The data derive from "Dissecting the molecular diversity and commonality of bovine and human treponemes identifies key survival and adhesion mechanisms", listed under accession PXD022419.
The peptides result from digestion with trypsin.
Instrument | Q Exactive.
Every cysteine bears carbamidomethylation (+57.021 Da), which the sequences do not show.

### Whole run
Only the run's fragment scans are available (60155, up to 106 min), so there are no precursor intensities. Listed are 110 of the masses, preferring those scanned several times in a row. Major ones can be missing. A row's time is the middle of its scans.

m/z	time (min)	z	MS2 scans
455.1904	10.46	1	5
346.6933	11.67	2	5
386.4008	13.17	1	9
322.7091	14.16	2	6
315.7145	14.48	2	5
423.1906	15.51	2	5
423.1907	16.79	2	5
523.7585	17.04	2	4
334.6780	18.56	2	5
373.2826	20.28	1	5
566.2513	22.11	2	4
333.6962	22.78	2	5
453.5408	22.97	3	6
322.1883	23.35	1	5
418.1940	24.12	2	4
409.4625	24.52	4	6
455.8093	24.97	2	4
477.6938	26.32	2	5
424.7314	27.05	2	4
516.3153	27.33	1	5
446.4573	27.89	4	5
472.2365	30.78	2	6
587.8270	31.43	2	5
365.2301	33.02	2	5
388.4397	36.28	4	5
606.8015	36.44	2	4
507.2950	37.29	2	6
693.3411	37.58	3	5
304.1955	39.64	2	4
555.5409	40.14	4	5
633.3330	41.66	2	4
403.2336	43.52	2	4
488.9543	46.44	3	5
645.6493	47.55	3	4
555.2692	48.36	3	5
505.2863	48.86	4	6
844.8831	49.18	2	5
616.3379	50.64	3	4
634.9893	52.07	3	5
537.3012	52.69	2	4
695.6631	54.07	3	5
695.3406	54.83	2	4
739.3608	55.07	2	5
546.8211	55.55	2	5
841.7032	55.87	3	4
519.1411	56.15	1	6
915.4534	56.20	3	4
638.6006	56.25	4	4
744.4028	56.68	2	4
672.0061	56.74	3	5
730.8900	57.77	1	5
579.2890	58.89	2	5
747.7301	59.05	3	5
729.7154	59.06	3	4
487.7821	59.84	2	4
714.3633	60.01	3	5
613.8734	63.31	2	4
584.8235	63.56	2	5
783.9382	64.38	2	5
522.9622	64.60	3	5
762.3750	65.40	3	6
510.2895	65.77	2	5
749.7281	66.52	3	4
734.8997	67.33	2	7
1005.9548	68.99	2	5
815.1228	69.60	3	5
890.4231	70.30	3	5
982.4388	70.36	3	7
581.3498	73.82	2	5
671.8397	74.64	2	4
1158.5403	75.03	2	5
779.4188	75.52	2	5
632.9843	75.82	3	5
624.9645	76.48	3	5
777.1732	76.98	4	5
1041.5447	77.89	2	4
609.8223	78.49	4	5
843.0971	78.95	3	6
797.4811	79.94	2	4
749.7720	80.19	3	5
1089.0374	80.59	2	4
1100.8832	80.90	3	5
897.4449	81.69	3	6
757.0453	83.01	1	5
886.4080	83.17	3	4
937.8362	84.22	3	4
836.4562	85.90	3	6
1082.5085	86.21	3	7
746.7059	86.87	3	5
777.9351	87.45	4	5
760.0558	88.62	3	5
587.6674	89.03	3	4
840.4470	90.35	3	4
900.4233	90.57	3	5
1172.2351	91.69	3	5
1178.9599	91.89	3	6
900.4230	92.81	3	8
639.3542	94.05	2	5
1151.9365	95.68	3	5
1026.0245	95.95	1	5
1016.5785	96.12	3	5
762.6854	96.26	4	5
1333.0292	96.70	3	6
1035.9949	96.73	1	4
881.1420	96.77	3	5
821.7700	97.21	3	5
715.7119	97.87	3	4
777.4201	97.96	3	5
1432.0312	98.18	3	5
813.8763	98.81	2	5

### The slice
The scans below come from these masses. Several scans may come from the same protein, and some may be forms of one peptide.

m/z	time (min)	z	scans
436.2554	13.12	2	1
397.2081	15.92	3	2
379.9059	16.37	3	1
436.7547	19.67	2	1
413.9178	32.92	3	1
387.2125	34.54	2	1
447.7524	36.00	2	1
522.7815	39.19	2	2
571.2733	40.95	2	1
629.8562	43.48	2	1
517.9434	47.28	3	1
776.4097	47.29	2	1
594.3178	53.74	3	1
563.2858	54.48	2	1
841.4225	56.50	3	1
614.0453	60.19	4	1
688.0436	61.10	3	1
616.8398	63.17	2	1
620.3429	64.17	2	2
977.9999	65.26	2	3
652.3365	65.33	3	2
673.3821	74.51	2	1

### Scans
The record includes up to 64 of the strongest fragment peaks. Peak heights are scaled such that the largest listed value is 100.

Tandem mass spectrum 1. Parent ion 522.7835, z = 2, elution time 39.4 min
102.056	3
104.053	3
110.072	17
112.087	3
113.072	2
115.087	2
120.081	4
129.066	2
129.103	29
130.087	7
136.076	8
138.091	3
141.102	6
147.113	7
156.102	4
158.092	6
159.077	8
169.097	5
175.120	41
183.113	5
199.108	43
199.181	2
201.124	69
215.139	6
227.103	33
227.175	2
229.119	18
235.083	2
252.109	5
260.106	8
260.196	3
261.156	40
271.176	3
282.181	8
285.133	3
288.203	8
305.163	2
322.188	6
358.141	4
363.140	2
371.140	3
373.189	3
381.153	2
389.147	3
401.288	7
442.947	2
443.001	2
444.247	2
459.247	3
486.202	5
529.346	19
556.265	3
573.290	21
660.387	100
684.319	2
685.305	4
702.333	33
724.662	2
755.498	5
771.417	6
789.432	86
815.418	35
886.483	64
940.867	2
Peak labels:
ion	m/z
y5	660.387
y6	789.432
y7	886.483
int. PE-28	199.108
y1	175.120
int. PE	227.103
y4	529.346
b2	159.077
y2	288.203
int. MQ	260.106
y3	401.288
y1-17	158.092
y5-17^2	322.188
y6-18	771.417
int. AP-28	141.102
int. PEMQ	486.202
int. AP	169.097
int. PEM	358.141
y2-17	271.176
immonium R-17	112.087
int. EMQ-18	371.140
int. MQI	373.189
immonium E	102.056
immonium M	104.053
int. EMQ	389.147
int. II-28	199.181
int. II	227.175
Leading candidate: SAPEMQIIR, high, 99%
Further peaks fit a co-eluting peptide: DLLENHFR, 2+, precursor 522.27. Ions: b2 229.119, y3 459.247, y4 573.290, y5 702.333, y6 815.418

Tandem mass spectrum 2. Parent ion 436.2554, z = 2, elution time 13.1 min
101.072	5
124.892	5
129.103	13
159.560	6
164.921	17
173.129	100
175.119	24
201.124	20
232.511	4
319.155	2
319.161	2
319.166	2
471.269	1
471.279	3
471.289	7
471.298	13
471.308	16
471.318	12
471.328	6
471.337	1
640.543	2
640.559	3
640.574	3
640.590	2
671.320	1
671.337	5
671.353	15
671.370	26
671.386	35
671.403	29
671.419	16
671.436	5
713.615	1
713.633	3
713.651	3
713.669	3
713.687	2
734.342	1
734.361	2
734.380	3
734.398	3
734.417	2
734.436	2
Peak labels:
ion	m/z
a2	173.129
y6	671.386
y1	175.119
b2	201.124
y4	471.308
Leading candidate: TVAEPAKR, medium, 70%

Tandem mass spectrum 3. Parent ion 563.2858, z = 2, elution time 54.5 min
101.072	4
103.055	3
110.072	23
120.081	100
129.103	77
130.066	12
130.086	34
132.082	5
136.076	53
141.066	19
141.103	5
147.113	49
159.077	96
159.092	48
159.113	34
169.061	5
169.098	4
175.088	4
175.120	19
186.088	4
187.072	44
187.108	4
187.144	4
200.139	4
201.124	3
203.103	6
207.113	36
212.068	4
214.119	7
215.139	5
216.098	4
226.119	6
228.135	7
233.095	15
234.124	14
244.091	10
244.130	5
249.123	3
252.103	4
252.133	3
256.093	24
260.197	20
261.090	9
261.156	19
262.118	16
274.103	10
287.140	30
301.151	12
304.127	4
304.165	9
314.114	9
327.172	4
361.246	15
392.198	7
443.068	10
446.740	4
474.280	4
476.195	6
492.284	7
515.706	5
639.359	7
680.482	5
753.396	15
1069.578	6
Peak labels:
ion	m/z
immonium F	120.081
a2	159.077
y1-18	129.103
y1	147.113
b2	187.072
int. SV-28	159.113
y1-17	130.086
b3-18	256.093
y2	260.197
int. NF	262.118
y3	361.246
y6	753.396
int. MT	233.095
int. NF-28	234.124
int. SVN	301.151
b3	274.103
int. VN	214.119
y5	639.359
y4	492.284
b2-18	169.061
int. TL	215.139
y4-18	474.280
int. SV	187.108
int. TL-28	187.144
int. SV-18	169.098
Leading candidate: DASVNFMTLK, high, 99%

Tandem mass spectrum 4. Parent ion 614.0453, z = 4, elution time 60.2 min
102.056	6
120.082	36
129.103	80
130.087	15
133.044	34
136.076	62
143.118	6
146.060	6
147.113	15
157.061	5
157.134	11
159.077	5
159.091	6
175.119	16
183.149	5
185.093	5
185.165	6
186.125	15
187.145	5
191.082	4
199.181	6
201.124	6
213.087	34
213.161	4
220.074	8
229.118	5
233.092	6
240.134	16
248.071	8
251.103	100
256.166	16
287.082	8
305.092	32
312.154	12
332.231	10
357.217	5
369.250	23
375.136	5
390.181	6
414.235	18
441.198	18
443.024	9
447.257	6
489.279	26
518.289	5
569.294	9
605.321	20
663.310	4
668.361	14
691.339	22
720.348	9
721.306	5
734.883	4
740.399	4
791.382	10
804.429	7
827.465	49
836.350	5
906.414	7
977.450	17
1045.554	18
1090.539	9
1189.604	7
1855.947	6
Peak labels:
ion	m/z
a2	251.103
y1-18	129.103
immonium Y	136.076
immonium C(cam)	133.044
int. CSG	305.092
y6	605.321
int. PDVE	441.198
y10	977.450
y1-17	130.087
y1	147.113
int. PDVEKV	668.361
int. PDV	312.154
y8	791.382
y3	332.231
y11	1090.539
int. PDVEK	569.294
y7	720.348
int. CSG-18	287.082
y12	1189.604
y9	906.414
immonium E	102.056
y4	447.257
y5	518.289
Leading candidate: DYCSGLPDVEKVIADADSADGKK, high, 99%

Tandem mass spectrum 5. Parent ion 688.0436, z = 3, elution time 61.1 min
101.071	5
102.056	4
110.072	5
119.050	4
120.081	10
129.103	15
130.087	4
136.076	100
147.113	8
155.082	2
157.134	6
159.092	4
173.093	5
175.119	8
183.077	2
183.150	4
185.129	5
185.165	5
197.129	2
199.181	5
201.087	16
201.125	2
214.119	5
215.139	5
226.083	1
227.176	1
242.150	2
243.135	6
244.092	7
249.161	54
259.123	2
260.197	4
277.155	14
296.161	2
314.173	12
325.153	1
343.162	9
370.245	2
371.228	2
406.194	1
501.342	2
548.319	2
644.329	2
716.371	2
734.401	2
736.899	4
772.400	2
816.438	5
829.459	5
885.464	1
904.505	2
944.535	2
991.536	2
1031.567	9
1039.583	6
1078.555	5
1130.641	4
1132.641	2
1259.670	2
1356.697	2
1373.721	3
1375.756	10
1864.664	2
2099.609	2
Peak labels:
ion	m/z
immonium Y	136.076
a2	249.161
int. EA	201.087
y1-18	129.103
b2	277.155
int. LEA	314.173
y9	1031.567
int. VNE	343.162
y1	147.113
int. NE	244.092
int. LE	243.135
int. AI-28	157.134
int. AI	185.129
int. LE-28	215.139
int. EA-28	173.093
immonium Q	101.071
int. VN	214.119
y7	816.438
y2	260.197
y10	1130.641
immonium E	102.056
y1-17	130.087
y13^2	736.899
y12	1373.721
y8	944.535
y3-17	371.228
int. IQ	242.150
y4	501.342
y12-17	1356.697
int. EA-18	183.077
b14-18^2	772.400
y11	1259.670
y3-18	370.245
int. LEA-18	296.161
b3	406.194
int. NE-18	226.083
Leading candidate: YLEAIVNEVSKEGEIQIK, high, 99%

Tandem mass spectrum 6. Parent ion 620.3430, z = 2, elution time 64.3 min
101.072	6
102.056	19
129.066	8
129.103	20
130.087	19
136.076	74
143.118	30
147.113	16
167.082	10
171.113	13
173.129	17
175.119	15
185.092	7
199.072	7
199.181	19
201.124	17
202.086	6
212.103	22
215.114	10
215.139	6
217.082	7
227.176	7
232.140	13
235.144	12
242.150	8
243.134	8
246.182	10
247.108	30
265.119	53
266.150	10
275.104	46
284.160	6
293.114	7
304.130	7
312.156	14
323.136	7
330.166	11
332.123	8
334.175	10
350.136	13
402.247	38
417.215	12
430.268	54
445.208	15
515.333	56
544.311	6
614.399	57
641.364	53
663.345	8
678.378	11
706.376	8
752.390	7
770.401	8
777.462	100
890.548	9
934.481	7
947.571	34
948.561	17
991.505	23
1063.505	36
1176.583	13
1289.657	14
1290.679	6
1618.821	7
Peak labels:
ion	m/z
y7	777.462
immonium Y	136.076
y6	614.399
y5	515.333
a2	265.119
b2-18	275.104
y4	402.247
y9	947.571
int. GL-28	143.118
a1	102.056
y1	175.119
b4-18	445.208
int. GL	171.113
b3	350.136
y2	232.140
int. YGL	334.175
y2-17	215.114
y8	890.548
b3-18	332.123
b2	293.114
Leading candidate: EYGLYVLGIGR, high, 99%

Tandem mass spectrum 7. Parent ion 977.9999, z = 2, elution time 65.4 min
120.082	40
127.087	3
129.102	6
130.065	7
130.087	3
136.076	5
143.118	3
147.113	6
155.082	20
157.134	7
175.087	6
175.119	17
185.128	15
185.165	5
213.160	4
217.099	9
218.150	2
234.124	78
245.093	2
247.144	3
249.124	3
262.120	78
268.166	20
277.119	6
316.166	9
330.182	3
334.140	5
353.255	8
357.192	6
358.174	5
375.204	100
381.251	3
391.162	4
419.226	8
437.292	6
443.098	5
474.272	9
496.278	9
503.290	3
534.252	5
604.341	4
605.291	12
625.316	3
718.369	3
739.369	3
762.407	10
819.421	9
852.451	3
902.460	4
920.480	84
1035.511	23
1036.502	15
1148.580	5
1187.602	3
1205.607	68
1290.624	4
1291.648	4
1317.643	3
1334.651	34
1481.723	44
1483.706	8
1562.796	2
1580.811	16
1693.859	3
Peak labels:
ion	m/z
b3	375.204
b8	920.480
a2	234.124
b2	262.120
y12	1205.607
y14	1481.723
immonium F	120.082
y13	1334.651
b9	1035.511
y1	175.119
y15	1580.811
y7	762.407
b4	474.272
int. FE	277.119
b3-18	357.192
y11	1148.580
b3-17	358.174
int. IV-28	185.165
int. FEG	334.140
b8-18	902.460
int. IV	213.160
y5	604.341
int. FE-28	249.124
y12-18	1187.602
y13-17	1317.643
y4	503.290
int. VF	247.144
y16	1693.859
b2-17	245.093
y15-18	1562.796
Leading candidate: NFIVFEGIDGTGTTSQLR, high, 99%
Further peaks fit a co-eluting peptide: LAVPGLLDENITIADSNAK, 2+, precursor 977.53. Ions: y1 147.113, b2 185.128, y2 218.150, b4 381.251, y4 419.226, y5 534.252, y6 605.291, y7 718.369, y8 819.421

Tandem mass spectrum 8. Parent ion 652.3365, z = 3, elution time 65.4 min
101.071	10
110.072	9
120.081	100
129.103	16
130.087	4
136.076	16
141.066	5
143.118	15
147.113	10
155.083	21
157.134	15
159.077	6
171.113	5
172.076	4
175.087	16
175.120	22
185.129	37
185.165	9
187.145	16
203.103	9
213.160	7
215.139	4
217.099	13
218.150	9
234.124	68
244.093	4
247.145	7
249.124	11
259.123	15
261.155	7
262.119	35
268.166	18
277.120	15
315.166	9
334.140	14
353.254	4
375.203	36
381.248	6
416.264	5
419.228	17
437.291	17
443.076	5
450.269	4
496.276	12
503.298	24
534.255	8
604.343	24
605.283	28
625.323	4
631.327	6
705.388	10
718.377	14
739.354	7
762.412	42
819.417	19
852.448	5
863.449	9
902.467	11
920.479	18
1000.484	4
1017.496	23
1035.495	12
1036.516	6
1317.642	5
Same neutral mass as scan 7, in a different charge state and at about the same time. The peaks in common include that scan's b2, b3, b8, b9, y1, y4, y5 and y7.
Peak labels:
ion	m/z
immonium F	120.081
a2	234.124
y7	762.412
b3	375.203
b2	262.119
y5	604.343
y4	503.298
b9-18	1017.496
y1	175.120
b8	920.479
int. GI-28	143.118
int. FE	277.120
int. FEG	334.140
b9	1035.495
b8-18	902.467
int. FE-28	249.124
immonium Q	101.071
y6	705.388
int. TT	203.103
y8	863.449
int. IV-28	185.165
int. VF	247.145
int. IV	213.160
int. GT	159.077
y13-17	1317.642
y3	416.264
int. GI	171.113
int. GT-18	141.066
Leading candidate: NFIVFEGIDGTGTTSQLR, high, 99%
Further peaks fit a co-eluting peptide: LAVPGLLDENITIADSNAK, 3+, precursor 652.02. Ions: y1 147.113, b2 185.129, y2 218.150, b4 381.248, y4 419.228, y5 534.255, y7 718.377, y8 819.417

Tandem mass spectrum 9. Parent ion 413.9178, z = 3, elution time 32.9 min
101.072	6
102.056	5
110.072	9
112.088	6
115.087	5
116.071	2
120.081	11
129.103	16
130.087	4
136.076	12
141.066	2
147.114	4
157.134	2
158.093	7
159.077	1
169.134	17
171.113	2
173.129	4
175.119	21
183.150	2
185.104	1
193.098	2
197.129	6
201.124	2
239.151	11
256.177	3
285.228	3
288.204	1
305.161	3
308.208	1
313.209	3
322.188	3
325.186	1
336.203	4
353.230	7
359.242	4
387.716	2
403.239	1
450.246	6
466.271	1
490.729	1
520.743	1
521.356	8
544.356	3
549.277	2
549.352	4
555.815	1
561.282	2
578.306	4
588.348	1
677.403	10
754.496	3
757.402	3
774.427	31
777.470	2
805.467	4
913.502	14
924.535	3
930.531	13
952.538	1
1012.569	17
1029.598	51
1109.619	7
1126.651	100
Peak labels:
ion	m/z
y9	1126.651
y8	1029.598
y6	774.427
y1	175.119
int. PV-28	169.134
y8-17	1012.569
y7-17	913.502
y7	930.531
immonium F	120.081
y9-17	1109.619
int. PVR	353.230
y1-17	158.093
immonium R-17	112.088
int. PV	197.129
immonium Q	101.072
y3	450.246
int. PVRPV	549.352
y4	578.306
y2-17	305.161
y6-17	757.402
int. VR	256.177
y2	322.188
a2	183.150
y4-17	561.282
y6^2	387.716
int. PVQ	325.186
Leading candidate: IPVRPVQQFR, fairly high, 90% / VPIRPVQQFR, very low, 10%
The evidence is split between these peptides.

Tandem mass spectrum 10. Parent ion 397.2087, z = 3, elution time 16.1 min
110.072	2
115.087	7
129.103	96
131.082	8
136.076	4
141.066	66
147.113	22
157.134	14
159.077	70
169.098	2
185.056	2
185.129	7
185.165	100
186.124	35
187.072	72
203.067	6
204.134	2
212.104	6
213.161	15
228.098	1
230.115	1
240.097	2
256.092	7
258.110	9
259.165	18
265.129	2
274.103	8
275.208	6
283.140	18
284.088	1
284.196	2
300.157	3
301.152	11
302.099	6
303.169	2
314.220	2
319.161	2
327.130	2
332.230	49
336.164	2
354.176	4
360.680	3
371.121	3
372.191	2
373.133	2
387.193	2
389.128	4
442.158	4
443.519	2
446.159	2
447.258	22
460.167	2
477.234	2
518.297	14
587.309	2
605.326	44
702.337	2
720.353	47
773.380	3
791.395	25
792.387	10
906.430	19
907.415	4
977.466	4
Relative to scan 4, this peptide measures about 1263.55 Da lighter. Recurring here: scan 4's y3, y4, y5, y6, y7, y8, y9 and y10.
Peak labels:
ion	m/z
a2	185.165
y1-18	129.103
int. AD	187.072
int. SA	159.077
int. SA-18	141.066
y3	332.230
y7	720.353
y6	605.326
int. GK	186.124
y8	791.395
y1	147.113
y4	447.258
y9	906.430
b2	213.161
y5	518.297
int. IA-28	157.134
int. DGK	301.152
int. ADA	258.110
int. ADS	274.103
int. SA-28	131.082
int. ADS-18	256.092
int. IA	185.129
y2	275.208
int. DS	203.067
int. DAD	302.099
y10	977.466
int. DADS	389.128
int. IAD	300.157
y7^2	360.680
y8-18	773.380
y6-18	587.309
int. DS-18	185.056
b3	284.196
y7-18	702.337
y3-18	314.220
int. ADGK	372.191
y8-18^2	387.193
y6^2	303.169
Leading candidate: VIADADSADGKK, high, 99%

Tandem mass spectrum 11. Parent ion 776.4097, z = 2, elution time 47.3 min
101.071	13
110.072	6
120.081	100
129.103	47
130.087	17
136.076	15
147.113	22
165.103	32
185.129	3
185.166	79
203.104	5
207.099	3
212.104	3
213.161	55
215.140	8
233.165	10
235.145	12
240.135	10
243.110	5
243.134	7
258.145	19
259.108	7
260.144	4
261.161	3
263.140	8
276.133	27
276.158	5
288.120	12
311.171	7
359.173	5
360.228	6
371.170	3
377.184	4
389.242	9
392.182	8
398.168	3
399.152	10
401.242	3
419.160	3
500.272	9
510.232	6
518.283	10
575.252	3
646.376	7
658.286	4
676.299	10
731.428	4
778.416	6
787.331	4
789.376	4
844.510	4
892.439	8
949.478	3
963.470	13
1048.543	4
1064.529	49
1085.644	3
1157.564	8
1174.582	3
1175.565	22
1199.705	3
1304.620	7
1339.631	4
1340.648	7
Peak labels:
ion	m/z
immonium F	120.081
a2	185.166
b2	213.161
y9	1064.529
y1-18	129.103
int. FQ	276.133
y1	147.113
y10-17	1175.565
y2-18	258.145
y1-17	130.087
immonium Q	101.071
y8	963.470
int. TAD	288.120
y4	518.283
int. LF-28	233.165
y3	389.242
y4-18	500.272
int. EL-28	215.140
y7	892.439
int. EL	243.134
y5	646.376
b3	360.228
int. FQT-18	359.173
y2	276.158
int. FQT	377.184
y11	1339.631
int. MK	260.144
int. LF	261.161
int. TADM	419.160
y10-18	1174.582
Leading candidate: VLFQTADMKELEK, high, 99%

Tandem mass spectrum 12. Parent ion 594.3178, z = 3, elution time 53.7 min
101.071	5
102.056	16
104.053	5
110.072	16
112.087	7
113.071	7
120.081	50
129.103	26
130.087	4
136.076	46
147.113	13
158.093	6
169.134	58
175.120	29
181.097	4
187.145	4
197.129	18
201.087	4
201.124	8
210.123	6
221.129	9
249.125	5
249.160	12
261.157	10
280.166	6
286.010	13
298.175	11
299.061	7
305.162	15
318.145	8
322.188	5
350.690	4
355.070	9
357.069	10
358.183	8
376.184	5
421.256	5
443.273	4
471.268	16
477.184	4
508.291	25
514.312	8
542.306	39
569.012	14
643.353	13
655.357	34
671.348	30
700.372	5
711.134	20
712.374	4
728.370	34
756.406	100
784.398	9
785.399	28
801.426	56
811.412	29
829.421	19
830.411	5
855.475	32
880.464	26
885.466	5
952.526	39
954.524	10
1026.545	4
Peak labels:
ion	m/z
y6	756.406
int. PV-28	169.134
a8	801.426
immonium F	120.081
y8	952.526
b5	542.306
y5	655.357
b7	728.370
y7	855.475
b6	671.348
y1	175.120
b8-18	811.412
y4	508.291
b8	829.421
int. PV	197.129
immonium E	102.056
b4	471.268
y2-17	305.162
a6	643.353
int. TPV	298.175
int. TF-28	221.129
a5	514.312
b3	358.183
int. SL	201.124
immonium R-17	112.087
int. TPV-18	280.166
y1-17	158.093
a7	700.372
int. TF	249.125
y3	421.256
y2	322.188
int. AE	201.087
a4	443.273
Leading candidate: RNSLAEGTPVTFSVFR, high, 99%

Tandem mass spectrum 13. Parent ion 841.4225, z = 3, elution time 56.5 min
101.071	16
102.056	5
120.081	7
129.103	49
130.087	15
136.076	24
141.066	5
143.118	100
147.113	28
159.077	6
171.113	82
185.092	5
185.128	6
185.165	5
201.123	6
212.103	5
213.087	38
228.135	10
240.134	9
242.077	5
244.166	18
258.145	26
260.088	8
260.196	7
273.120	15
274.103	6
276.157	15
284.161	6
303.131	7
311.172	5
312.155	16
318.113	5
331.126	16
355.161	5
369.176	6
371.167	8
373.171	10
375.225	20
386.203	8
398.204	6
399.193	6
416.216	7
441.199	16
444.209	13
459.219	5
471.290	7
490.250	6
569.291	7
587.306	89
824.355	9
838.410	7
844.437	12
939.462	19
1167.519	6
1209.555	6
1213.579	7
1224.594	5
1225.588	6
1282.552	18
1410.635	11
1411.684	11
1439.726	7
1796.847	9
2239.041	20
Peak labels:
ion	m/z
a2	143.118
y5	587.306
b2	171.113
y1-18	129.103
int. PD	213.087
y1	147.113
y2-18	258.145
immonium Y	136.076
y3	375.225
y21	2239.041
y11	1282.552
int. PDVE	441.199
immonium Q	101.071
int. GSDA	331.126
int. PDV	312.155
int. SGQ	273.120
y1-17	130.087
y2	276.157
y8	844.437
y12	1410.635
int. IGSD	373.171
int. LSGQ	386.203
int. GSD	260.088
y5-18	569.291
y10	1167.519
int. AL	185.128
int. LS	201.123
int. SDA	274.103
y4	490.250
int. GSD-18	242.077
immonium E	102.056
int. PD-28	185.092
Leading candidate: AVIGSDALSGQIKDYCSGLPDVEK, fairly high, 90%

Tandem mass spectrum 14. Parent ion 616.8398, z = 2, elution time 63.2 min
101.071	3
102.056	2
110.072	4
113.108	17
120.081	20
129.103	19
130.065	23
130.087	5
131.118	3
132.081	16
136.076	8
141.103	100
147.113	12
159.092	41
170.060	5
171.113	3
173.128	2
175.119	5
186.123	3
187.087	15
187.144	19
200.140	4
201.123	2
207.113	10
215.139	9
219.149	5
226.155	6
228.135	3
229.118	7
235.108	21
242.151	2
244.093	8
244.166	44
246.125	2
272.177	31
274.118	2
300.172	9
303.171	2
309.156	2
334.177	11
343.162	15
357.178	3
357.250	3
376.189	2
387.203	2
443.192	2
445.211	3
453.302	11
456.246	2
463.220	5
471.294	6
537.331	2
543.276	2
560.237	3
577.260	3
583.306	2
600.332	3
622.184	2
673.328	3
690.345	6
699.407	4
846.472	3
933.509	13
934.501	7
Peak labels:
ion	m/z
y2	244.166
immonium W	159.092
a2	272.177
immonium F	120.081
y1-18	129.103
int. VEN	343.162
y8	933.509
y1	147.113
int. SFV	334.177
b2	300.172
y2-18	226.155
y4	471.294
int. SFVE	463.220
y1-17	130.087
y6	699.407
y5	600.332
int. ENL	357.178
y7	846.472
y3	357.250
immonium E	102.056
y5-17	583.306
b3	387.203
int. FVE	376.189
int. VENL	456.246
Leading candidate: IWSFVENLPK, high, 99%

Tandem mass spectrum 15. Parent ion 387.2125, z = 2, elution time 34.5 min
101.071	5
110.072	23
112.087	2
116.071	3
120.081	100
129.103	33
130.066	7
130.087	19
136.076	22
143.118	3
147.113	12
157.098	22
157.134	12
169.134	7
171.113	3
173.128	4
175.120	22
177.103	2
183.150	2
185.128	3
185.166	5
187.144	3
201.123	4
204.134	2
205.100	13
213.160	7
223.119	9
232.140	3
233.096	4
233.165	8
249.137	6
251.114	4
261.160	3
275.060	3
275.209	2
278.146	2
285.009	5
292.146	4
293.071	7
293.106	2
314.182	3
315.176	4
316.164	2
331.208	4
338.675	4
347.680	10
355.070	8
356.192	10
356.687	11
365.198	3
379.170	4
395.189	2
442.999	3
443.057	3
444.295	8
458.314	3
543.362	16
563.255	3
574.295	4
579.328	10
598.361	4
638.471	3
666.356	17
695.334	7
Peak labels: no assignments
Leading candidate: no peptide assigned

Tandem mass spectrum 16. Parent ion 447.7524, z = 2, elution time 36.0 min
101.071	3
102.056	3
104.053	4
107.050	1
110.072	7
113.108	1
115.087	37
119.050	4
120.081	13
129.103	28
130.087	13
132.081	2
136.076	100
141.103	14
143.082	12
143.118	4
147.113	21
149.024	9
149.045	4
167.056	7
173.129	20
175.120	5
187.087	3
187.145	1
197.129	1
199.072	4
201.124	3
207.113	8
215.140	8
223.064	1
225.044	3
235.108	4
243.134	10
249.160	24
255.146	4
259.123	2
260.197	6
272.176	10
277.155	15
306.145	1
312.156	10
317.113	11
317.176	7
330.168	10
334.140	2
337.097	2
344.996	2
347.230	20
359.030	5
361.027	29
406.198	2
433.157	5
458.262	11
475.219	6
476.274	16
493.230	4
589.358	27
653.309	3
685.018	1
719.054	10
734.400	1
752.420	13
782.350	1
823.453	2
Peak labels:
ion	m/z
immonium Y	136.076
a2	115.087
y1-18	129.103
y5	589.358
int. YL-28	249.160
y1	147.113
y3	347.230
int. SI-28	173.129
y4	476.274
int. YL	277.155
y1-17	130.087
y6	752.420
b2	143.082
y4-18	458.262
int. LE	243.134
int. LES-18	312.156
int. LES	330.168
int. LE-28	215.140
int. AY-28	207.113
y2	260.197
int. YLES	493.230
int. AY	235.108
int. SI	201.124
immonium E	102.056
int. YLE	406.198
y7	823.453
b3	306.145
Leading candidate: AAYLESIK, high, 99%

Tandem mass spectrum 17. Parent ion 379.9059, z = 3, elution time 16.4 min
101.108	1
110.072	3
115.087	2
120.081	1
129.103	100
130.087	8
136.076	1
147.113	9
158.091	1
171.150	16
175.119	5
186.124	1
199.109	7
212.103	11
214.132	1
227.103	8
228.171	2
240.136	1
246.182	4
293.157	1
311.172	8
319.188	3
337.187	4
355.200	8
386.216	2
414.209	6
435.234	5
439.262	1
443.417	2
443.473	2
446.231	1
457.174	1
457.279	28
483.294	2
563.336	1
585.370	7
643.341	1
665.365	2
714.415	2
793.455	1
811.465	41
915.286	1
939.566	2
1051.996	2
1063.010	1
Peak labels:
ion	m/z
y1-18	129.103
y7	811.465
y4	457.279
a2	171.150
y1	147.113
int. PNV	311.172
int. KPE	355.200
y1-17	130.087
y5	585.370
y2	246.182
int. KPE-18	337.187
int. PEKPNV	665.365
y8	939.566
int. KPEK	483.294
y6	714.415
y2-18	228.171
y7-18	793.455
immonium K	101.108
Leading candidate: VVKPEKPNVK, high, 99%

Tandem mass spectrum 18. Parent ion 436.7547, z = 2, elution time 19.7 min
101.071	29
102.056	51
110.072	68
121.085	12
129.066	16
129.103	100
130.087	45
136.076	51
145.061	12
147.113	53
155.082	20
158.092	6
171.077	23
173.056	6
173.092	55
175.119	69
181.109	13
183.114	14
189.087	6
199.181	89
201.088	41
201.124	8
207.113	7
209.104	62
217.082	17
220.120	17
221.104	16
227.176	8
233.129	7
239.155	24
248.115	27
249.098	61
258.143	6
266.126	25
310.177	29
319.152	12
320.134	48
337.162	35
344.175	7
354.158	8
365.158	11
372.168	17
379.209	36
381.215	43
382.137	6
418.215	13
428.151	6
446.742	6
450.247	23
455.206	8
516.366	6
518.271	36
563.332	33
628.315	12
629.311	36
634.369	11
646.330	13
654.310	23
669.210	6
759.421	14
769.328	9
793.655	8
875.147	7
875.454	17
Peak labels:
ion	m/z
y1-18	129.103
a2	199.181
immonium H	110.072
y1	147.113
immonium Y	136.076
y1-17	130.087
y3	381.215
int. LQH	379.209
y5-17	629.311
y4	518.271
int. QHA	337.162
b5	563.332
y2	310.177
immonium Q	101.071
int. LQHA	450.247
int. HAY	372.168
y6	759.421
y5	646.330
b2	227.176
Leading candidate: LLQHAYK, high, 99%

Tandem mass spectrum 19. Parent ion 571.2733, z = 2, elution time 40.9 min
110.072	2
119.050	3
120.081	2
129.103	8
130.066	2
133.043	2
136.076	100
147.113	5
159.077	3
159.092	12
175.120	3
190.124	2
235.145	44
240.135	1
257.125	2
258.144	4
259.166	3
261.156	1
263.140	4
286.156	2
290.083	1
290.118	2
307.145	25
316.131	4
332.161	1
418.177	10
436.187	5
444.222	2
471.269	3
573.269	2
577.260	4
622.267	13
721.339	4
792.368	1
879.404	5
Peak labels:
ion	m/z
immonium Y	136.076
a2	235.145
y2	307.145
y4	622.267
immonium W	159.092
y3-18	418.177
y1-18	129.103
y7	879.404
y1	147.113
y3	436.187
int. WE	316.131
int. VSA	258.144
b2	263.140
y5	721.339
int. SA	159.077
int. VW	286.156
y2-17	290.118
int. SAVW	444.222
immonium C(cam)	133.043
y6	792.368
int. VSA-18	240.135
b3-18	332.161
int. EC	290.083
Leading candidate: YVSAVWECK, high, 99%

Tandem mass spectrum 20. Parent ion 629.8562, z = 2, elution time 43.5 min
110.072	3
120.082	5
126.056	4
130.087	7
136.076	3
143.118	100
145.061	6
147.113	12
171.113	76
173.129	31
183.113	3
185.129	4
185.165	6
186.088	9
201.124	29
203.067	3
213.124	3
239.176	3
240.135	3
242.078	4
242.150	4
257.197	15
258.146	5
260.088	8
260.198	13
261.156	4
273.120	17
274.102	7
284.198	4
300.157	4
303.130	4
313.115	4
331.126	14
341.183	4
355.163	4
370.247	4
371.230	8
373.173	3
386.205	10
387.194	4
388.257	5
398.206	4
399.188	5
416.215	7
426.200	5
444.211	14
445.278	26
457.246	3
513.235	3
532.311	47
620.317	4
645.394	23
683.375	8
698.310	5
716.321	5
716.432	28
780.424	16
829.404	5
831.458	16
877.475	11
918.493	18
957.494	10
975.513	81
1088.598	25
Relative to scan 13, the neutral mass is about 1263.55 Da lighter. The peaks in common include that scan's b2 and y1. Shifted by that mass: scan 13's y21 to 975.513 (y10 here).
Peak labels:
ion	m/z
a2	143.118
y10	975.513
b2	171.113
y5	532.311
int. LS-28	173.129
int. LS	201.124
y7	716.432
y4	445.278
y11	1088.598
y6	645.394
y9	918.493
int. SGQ	273.120
y8	831.458
int. GSDA	331.126
y2	260.198
y1	147.113
y10-18	957.494
int. LSGQ	386.205
int. GQ	186.088
int. GSD	260.088
y3-17	371.230
int. SDA	274.102
y1-17	130.087
int. GS	145.061
y3	388.257
int. IGS	258.146
int. AL	185.129
int. DAL	300.157
int. GSD-18	242.078
b3	284.198
int. QI	242.150
y3-18	370.247
int. IGSD	373.173
int. IGS-18	240.135
int. SD	203.067
int. LS-18	183.113
Leading candidate: AVIGSDALSGQIK, high, 99%

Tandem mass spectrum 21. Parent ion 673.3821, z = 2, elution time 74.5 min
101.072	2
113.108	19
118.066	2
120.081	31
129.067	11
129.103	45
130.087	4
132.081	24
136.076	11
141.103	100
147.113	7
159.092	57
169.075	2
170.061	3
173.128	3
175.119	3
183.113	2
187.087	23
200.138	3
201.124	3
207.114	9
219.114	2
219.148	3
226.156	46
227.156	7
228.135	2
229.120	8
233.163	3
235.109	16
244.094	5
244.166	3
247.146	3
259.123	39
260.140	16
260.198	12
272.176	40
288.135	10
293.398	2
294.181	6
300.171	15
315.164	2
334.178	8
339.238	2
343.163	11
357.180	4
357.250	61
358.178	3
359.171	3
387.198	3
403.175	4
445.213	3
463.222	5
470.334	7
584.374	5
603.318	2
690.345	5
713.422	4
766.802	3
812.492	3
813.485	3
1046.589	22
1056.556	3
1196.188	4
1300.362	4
Relative to scan 14, the neutral mass is about 113.08 Da heavier. The peaks in common include scan 14's b2. Moved by the same mass: that scan's y1 to 260.198 (y2 here), y2 to 357.250 (y3 here), y3 to 470.334 (y4 here), y4 to 584.374 (y5 here), y5 to 713.422 (y6 here).
Peak labels:
ion	m/z
y3	357.250
immonium W	159.092
a2	272.176
immonium F	120.081
y9	1046.589
b2	300.171
y2	260.198
int. VEN	343.163
int. SFV	334.178
y4	470.334
y5	584.374
int. SFVE	463.222
y6	713.422
int. ENL	357.180
y7	812.492
y3-18	339.238
Leading candidate: IWSFVENLPKL, high, 98%

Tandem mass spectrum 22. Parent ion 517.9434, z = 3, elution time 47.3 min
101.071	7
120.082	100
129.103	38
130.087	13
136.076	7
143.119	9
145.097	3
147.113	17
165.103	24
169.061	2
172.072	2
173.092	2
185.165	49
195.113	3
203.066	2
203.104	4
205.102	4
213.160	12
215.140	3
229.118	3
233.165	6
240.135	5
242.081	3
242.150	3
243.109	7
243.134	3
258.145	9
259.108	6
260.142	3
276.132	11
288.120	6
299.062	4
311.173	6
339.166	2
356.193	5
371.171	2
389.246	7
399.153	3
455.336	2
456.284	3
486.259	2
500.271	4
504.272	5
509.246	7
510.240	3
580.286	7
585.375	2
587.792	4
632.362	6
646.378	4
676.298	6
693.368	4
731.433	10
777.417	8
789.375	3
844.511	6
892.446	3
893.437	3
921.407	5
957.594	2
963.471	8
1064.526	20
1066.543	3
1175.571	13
Same neutral mass as scan 11, in a different charge state and at about the same time. The peaks in common include scan 11's b2, y1, y3, y5, y7, y8 and y9.
Peak labels:
ion	m/z
immonium F	120.082
a2	185.165
y1-18	129.103
y9	1064.526
y1	147.113
y10-17	1175.571
y1-17	130.087
b2	213.160
y2-18	258.145
y8	963.471
y6	777.417
immonium Q	101.071
y3	389.246
int. TAD	288.120
y10-18^2	587.792
y5	646.378
y4-18	500.271
y7	892.446
int. TA-28	145.097
int. EL-28	215.140
int. MK	260.142
int. EL	243.134
int. TA	173.092
Leading candidate: VLFQTADMKELEK, high, 99%

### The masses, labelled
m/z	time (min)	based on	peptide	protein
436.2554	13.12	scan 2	TVAEPAKR (uncertain)	NYN domain-containing protein (A0A0B7GZI4), if the peptide is right
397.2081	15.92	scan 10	VIADADSADGKK	Thioredoxin family protein (A0A0B7GQA7)
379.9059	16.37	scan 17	VVKPEKPNVK	NYN domain-containing protein (A0A0B7GZI4)
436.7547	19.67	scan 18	LLQHAYK	NYN domain-containing protein (A0A0B7GZI4)
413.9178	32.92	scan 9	IPVRPVQQFR	NYN domain-containing protein (A0A0B7GZI4)
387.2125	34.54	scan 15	unlabelled	-
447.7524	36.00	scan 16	AAYLESIK	mglC
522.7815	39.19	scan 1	SAPEMQIIR	tmk
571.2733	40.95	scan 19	YVSAVWECK	mglC
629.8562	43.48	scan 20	AVIGSDALSGQIK	Thioredoxin family protein (A0A0B7GQA7)
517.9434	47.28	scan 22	VLFQTADMKELEK	Thioredoxin family protein (A0A0B7GQA7)
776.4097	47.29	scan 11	VLFQTADMKELEK	Thioredoxin family protein (A0A0B7GQA7)
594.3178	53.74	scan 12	RNSLAEGTPVTFSVFR	NYN domain-containing protein (A0A0B7GZI4)
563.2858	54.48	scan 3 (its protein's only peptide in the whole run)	DASVNFMTLK	Heavy metal-associated domain protein (A0A0B7H131) (rests on one peptide)
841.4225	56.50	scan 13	AVIGSDALSGQIKDYCSGLPDVEK	Thioredoxin family protein (A0A0B7GQA7)
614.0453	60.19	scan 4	DYCSGLPDVEKVIADADSADGKK	Thioredoxin family protein (A0A0B7GQA7)
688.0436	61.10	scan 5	YLEAIVNEVSKEGEIQIK	NYN domain-containing protein (A0A0B7GZI4)
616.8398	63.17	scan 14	IWSFVENLPK	tmk
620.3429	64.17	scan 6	EYGLYVLGIGR	NYN domain-containing protein (A0A0B7GZI4)
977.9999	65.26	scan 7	NFIVFEGIDGTGTTSQLR	tmk
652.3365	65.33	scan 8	NFIVFEGIDGTGTTSQLR	tmk
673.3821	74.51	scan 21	IWSFVENLPKL	tmk

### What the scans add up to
- Scans 1, 7, 8, 14 and 21: 4 peptides of Thymidylate kinase (tmk, A0A0B7GSY6, Treponema phagedenis). These scans cover residues 10-27, 182-190 and 204-214 of its 214 residues.
- Scans 4, 10, 11, 13, 20 and 22: 5 peptides of Thioredoxin family protein (FUT82_06380, A0A0B7GQA7, Treponema phagedenis). These scans cover residues 5-40 and 62-74 of its 77 residues.
- Scans 5, 6, 9, 12, 17 and 18: 6 peptides of NYN domain-containing protein (FUT82_03675, A0A0B7GZI4, Treponema phagedenis). These scans cover residues 18-35, 56-65, 110-120, 161-167, 277-292 and 313-322 of its 323 residues. Scan 2 may belong here too.
- Scans 16 and 19: 2 peptides of Galactoside ABC transporter permease (mglC, A0A0B7GQ93, Treponema phagedenis). These scans cover residues 133-140 and 191-199 of its 581 residues.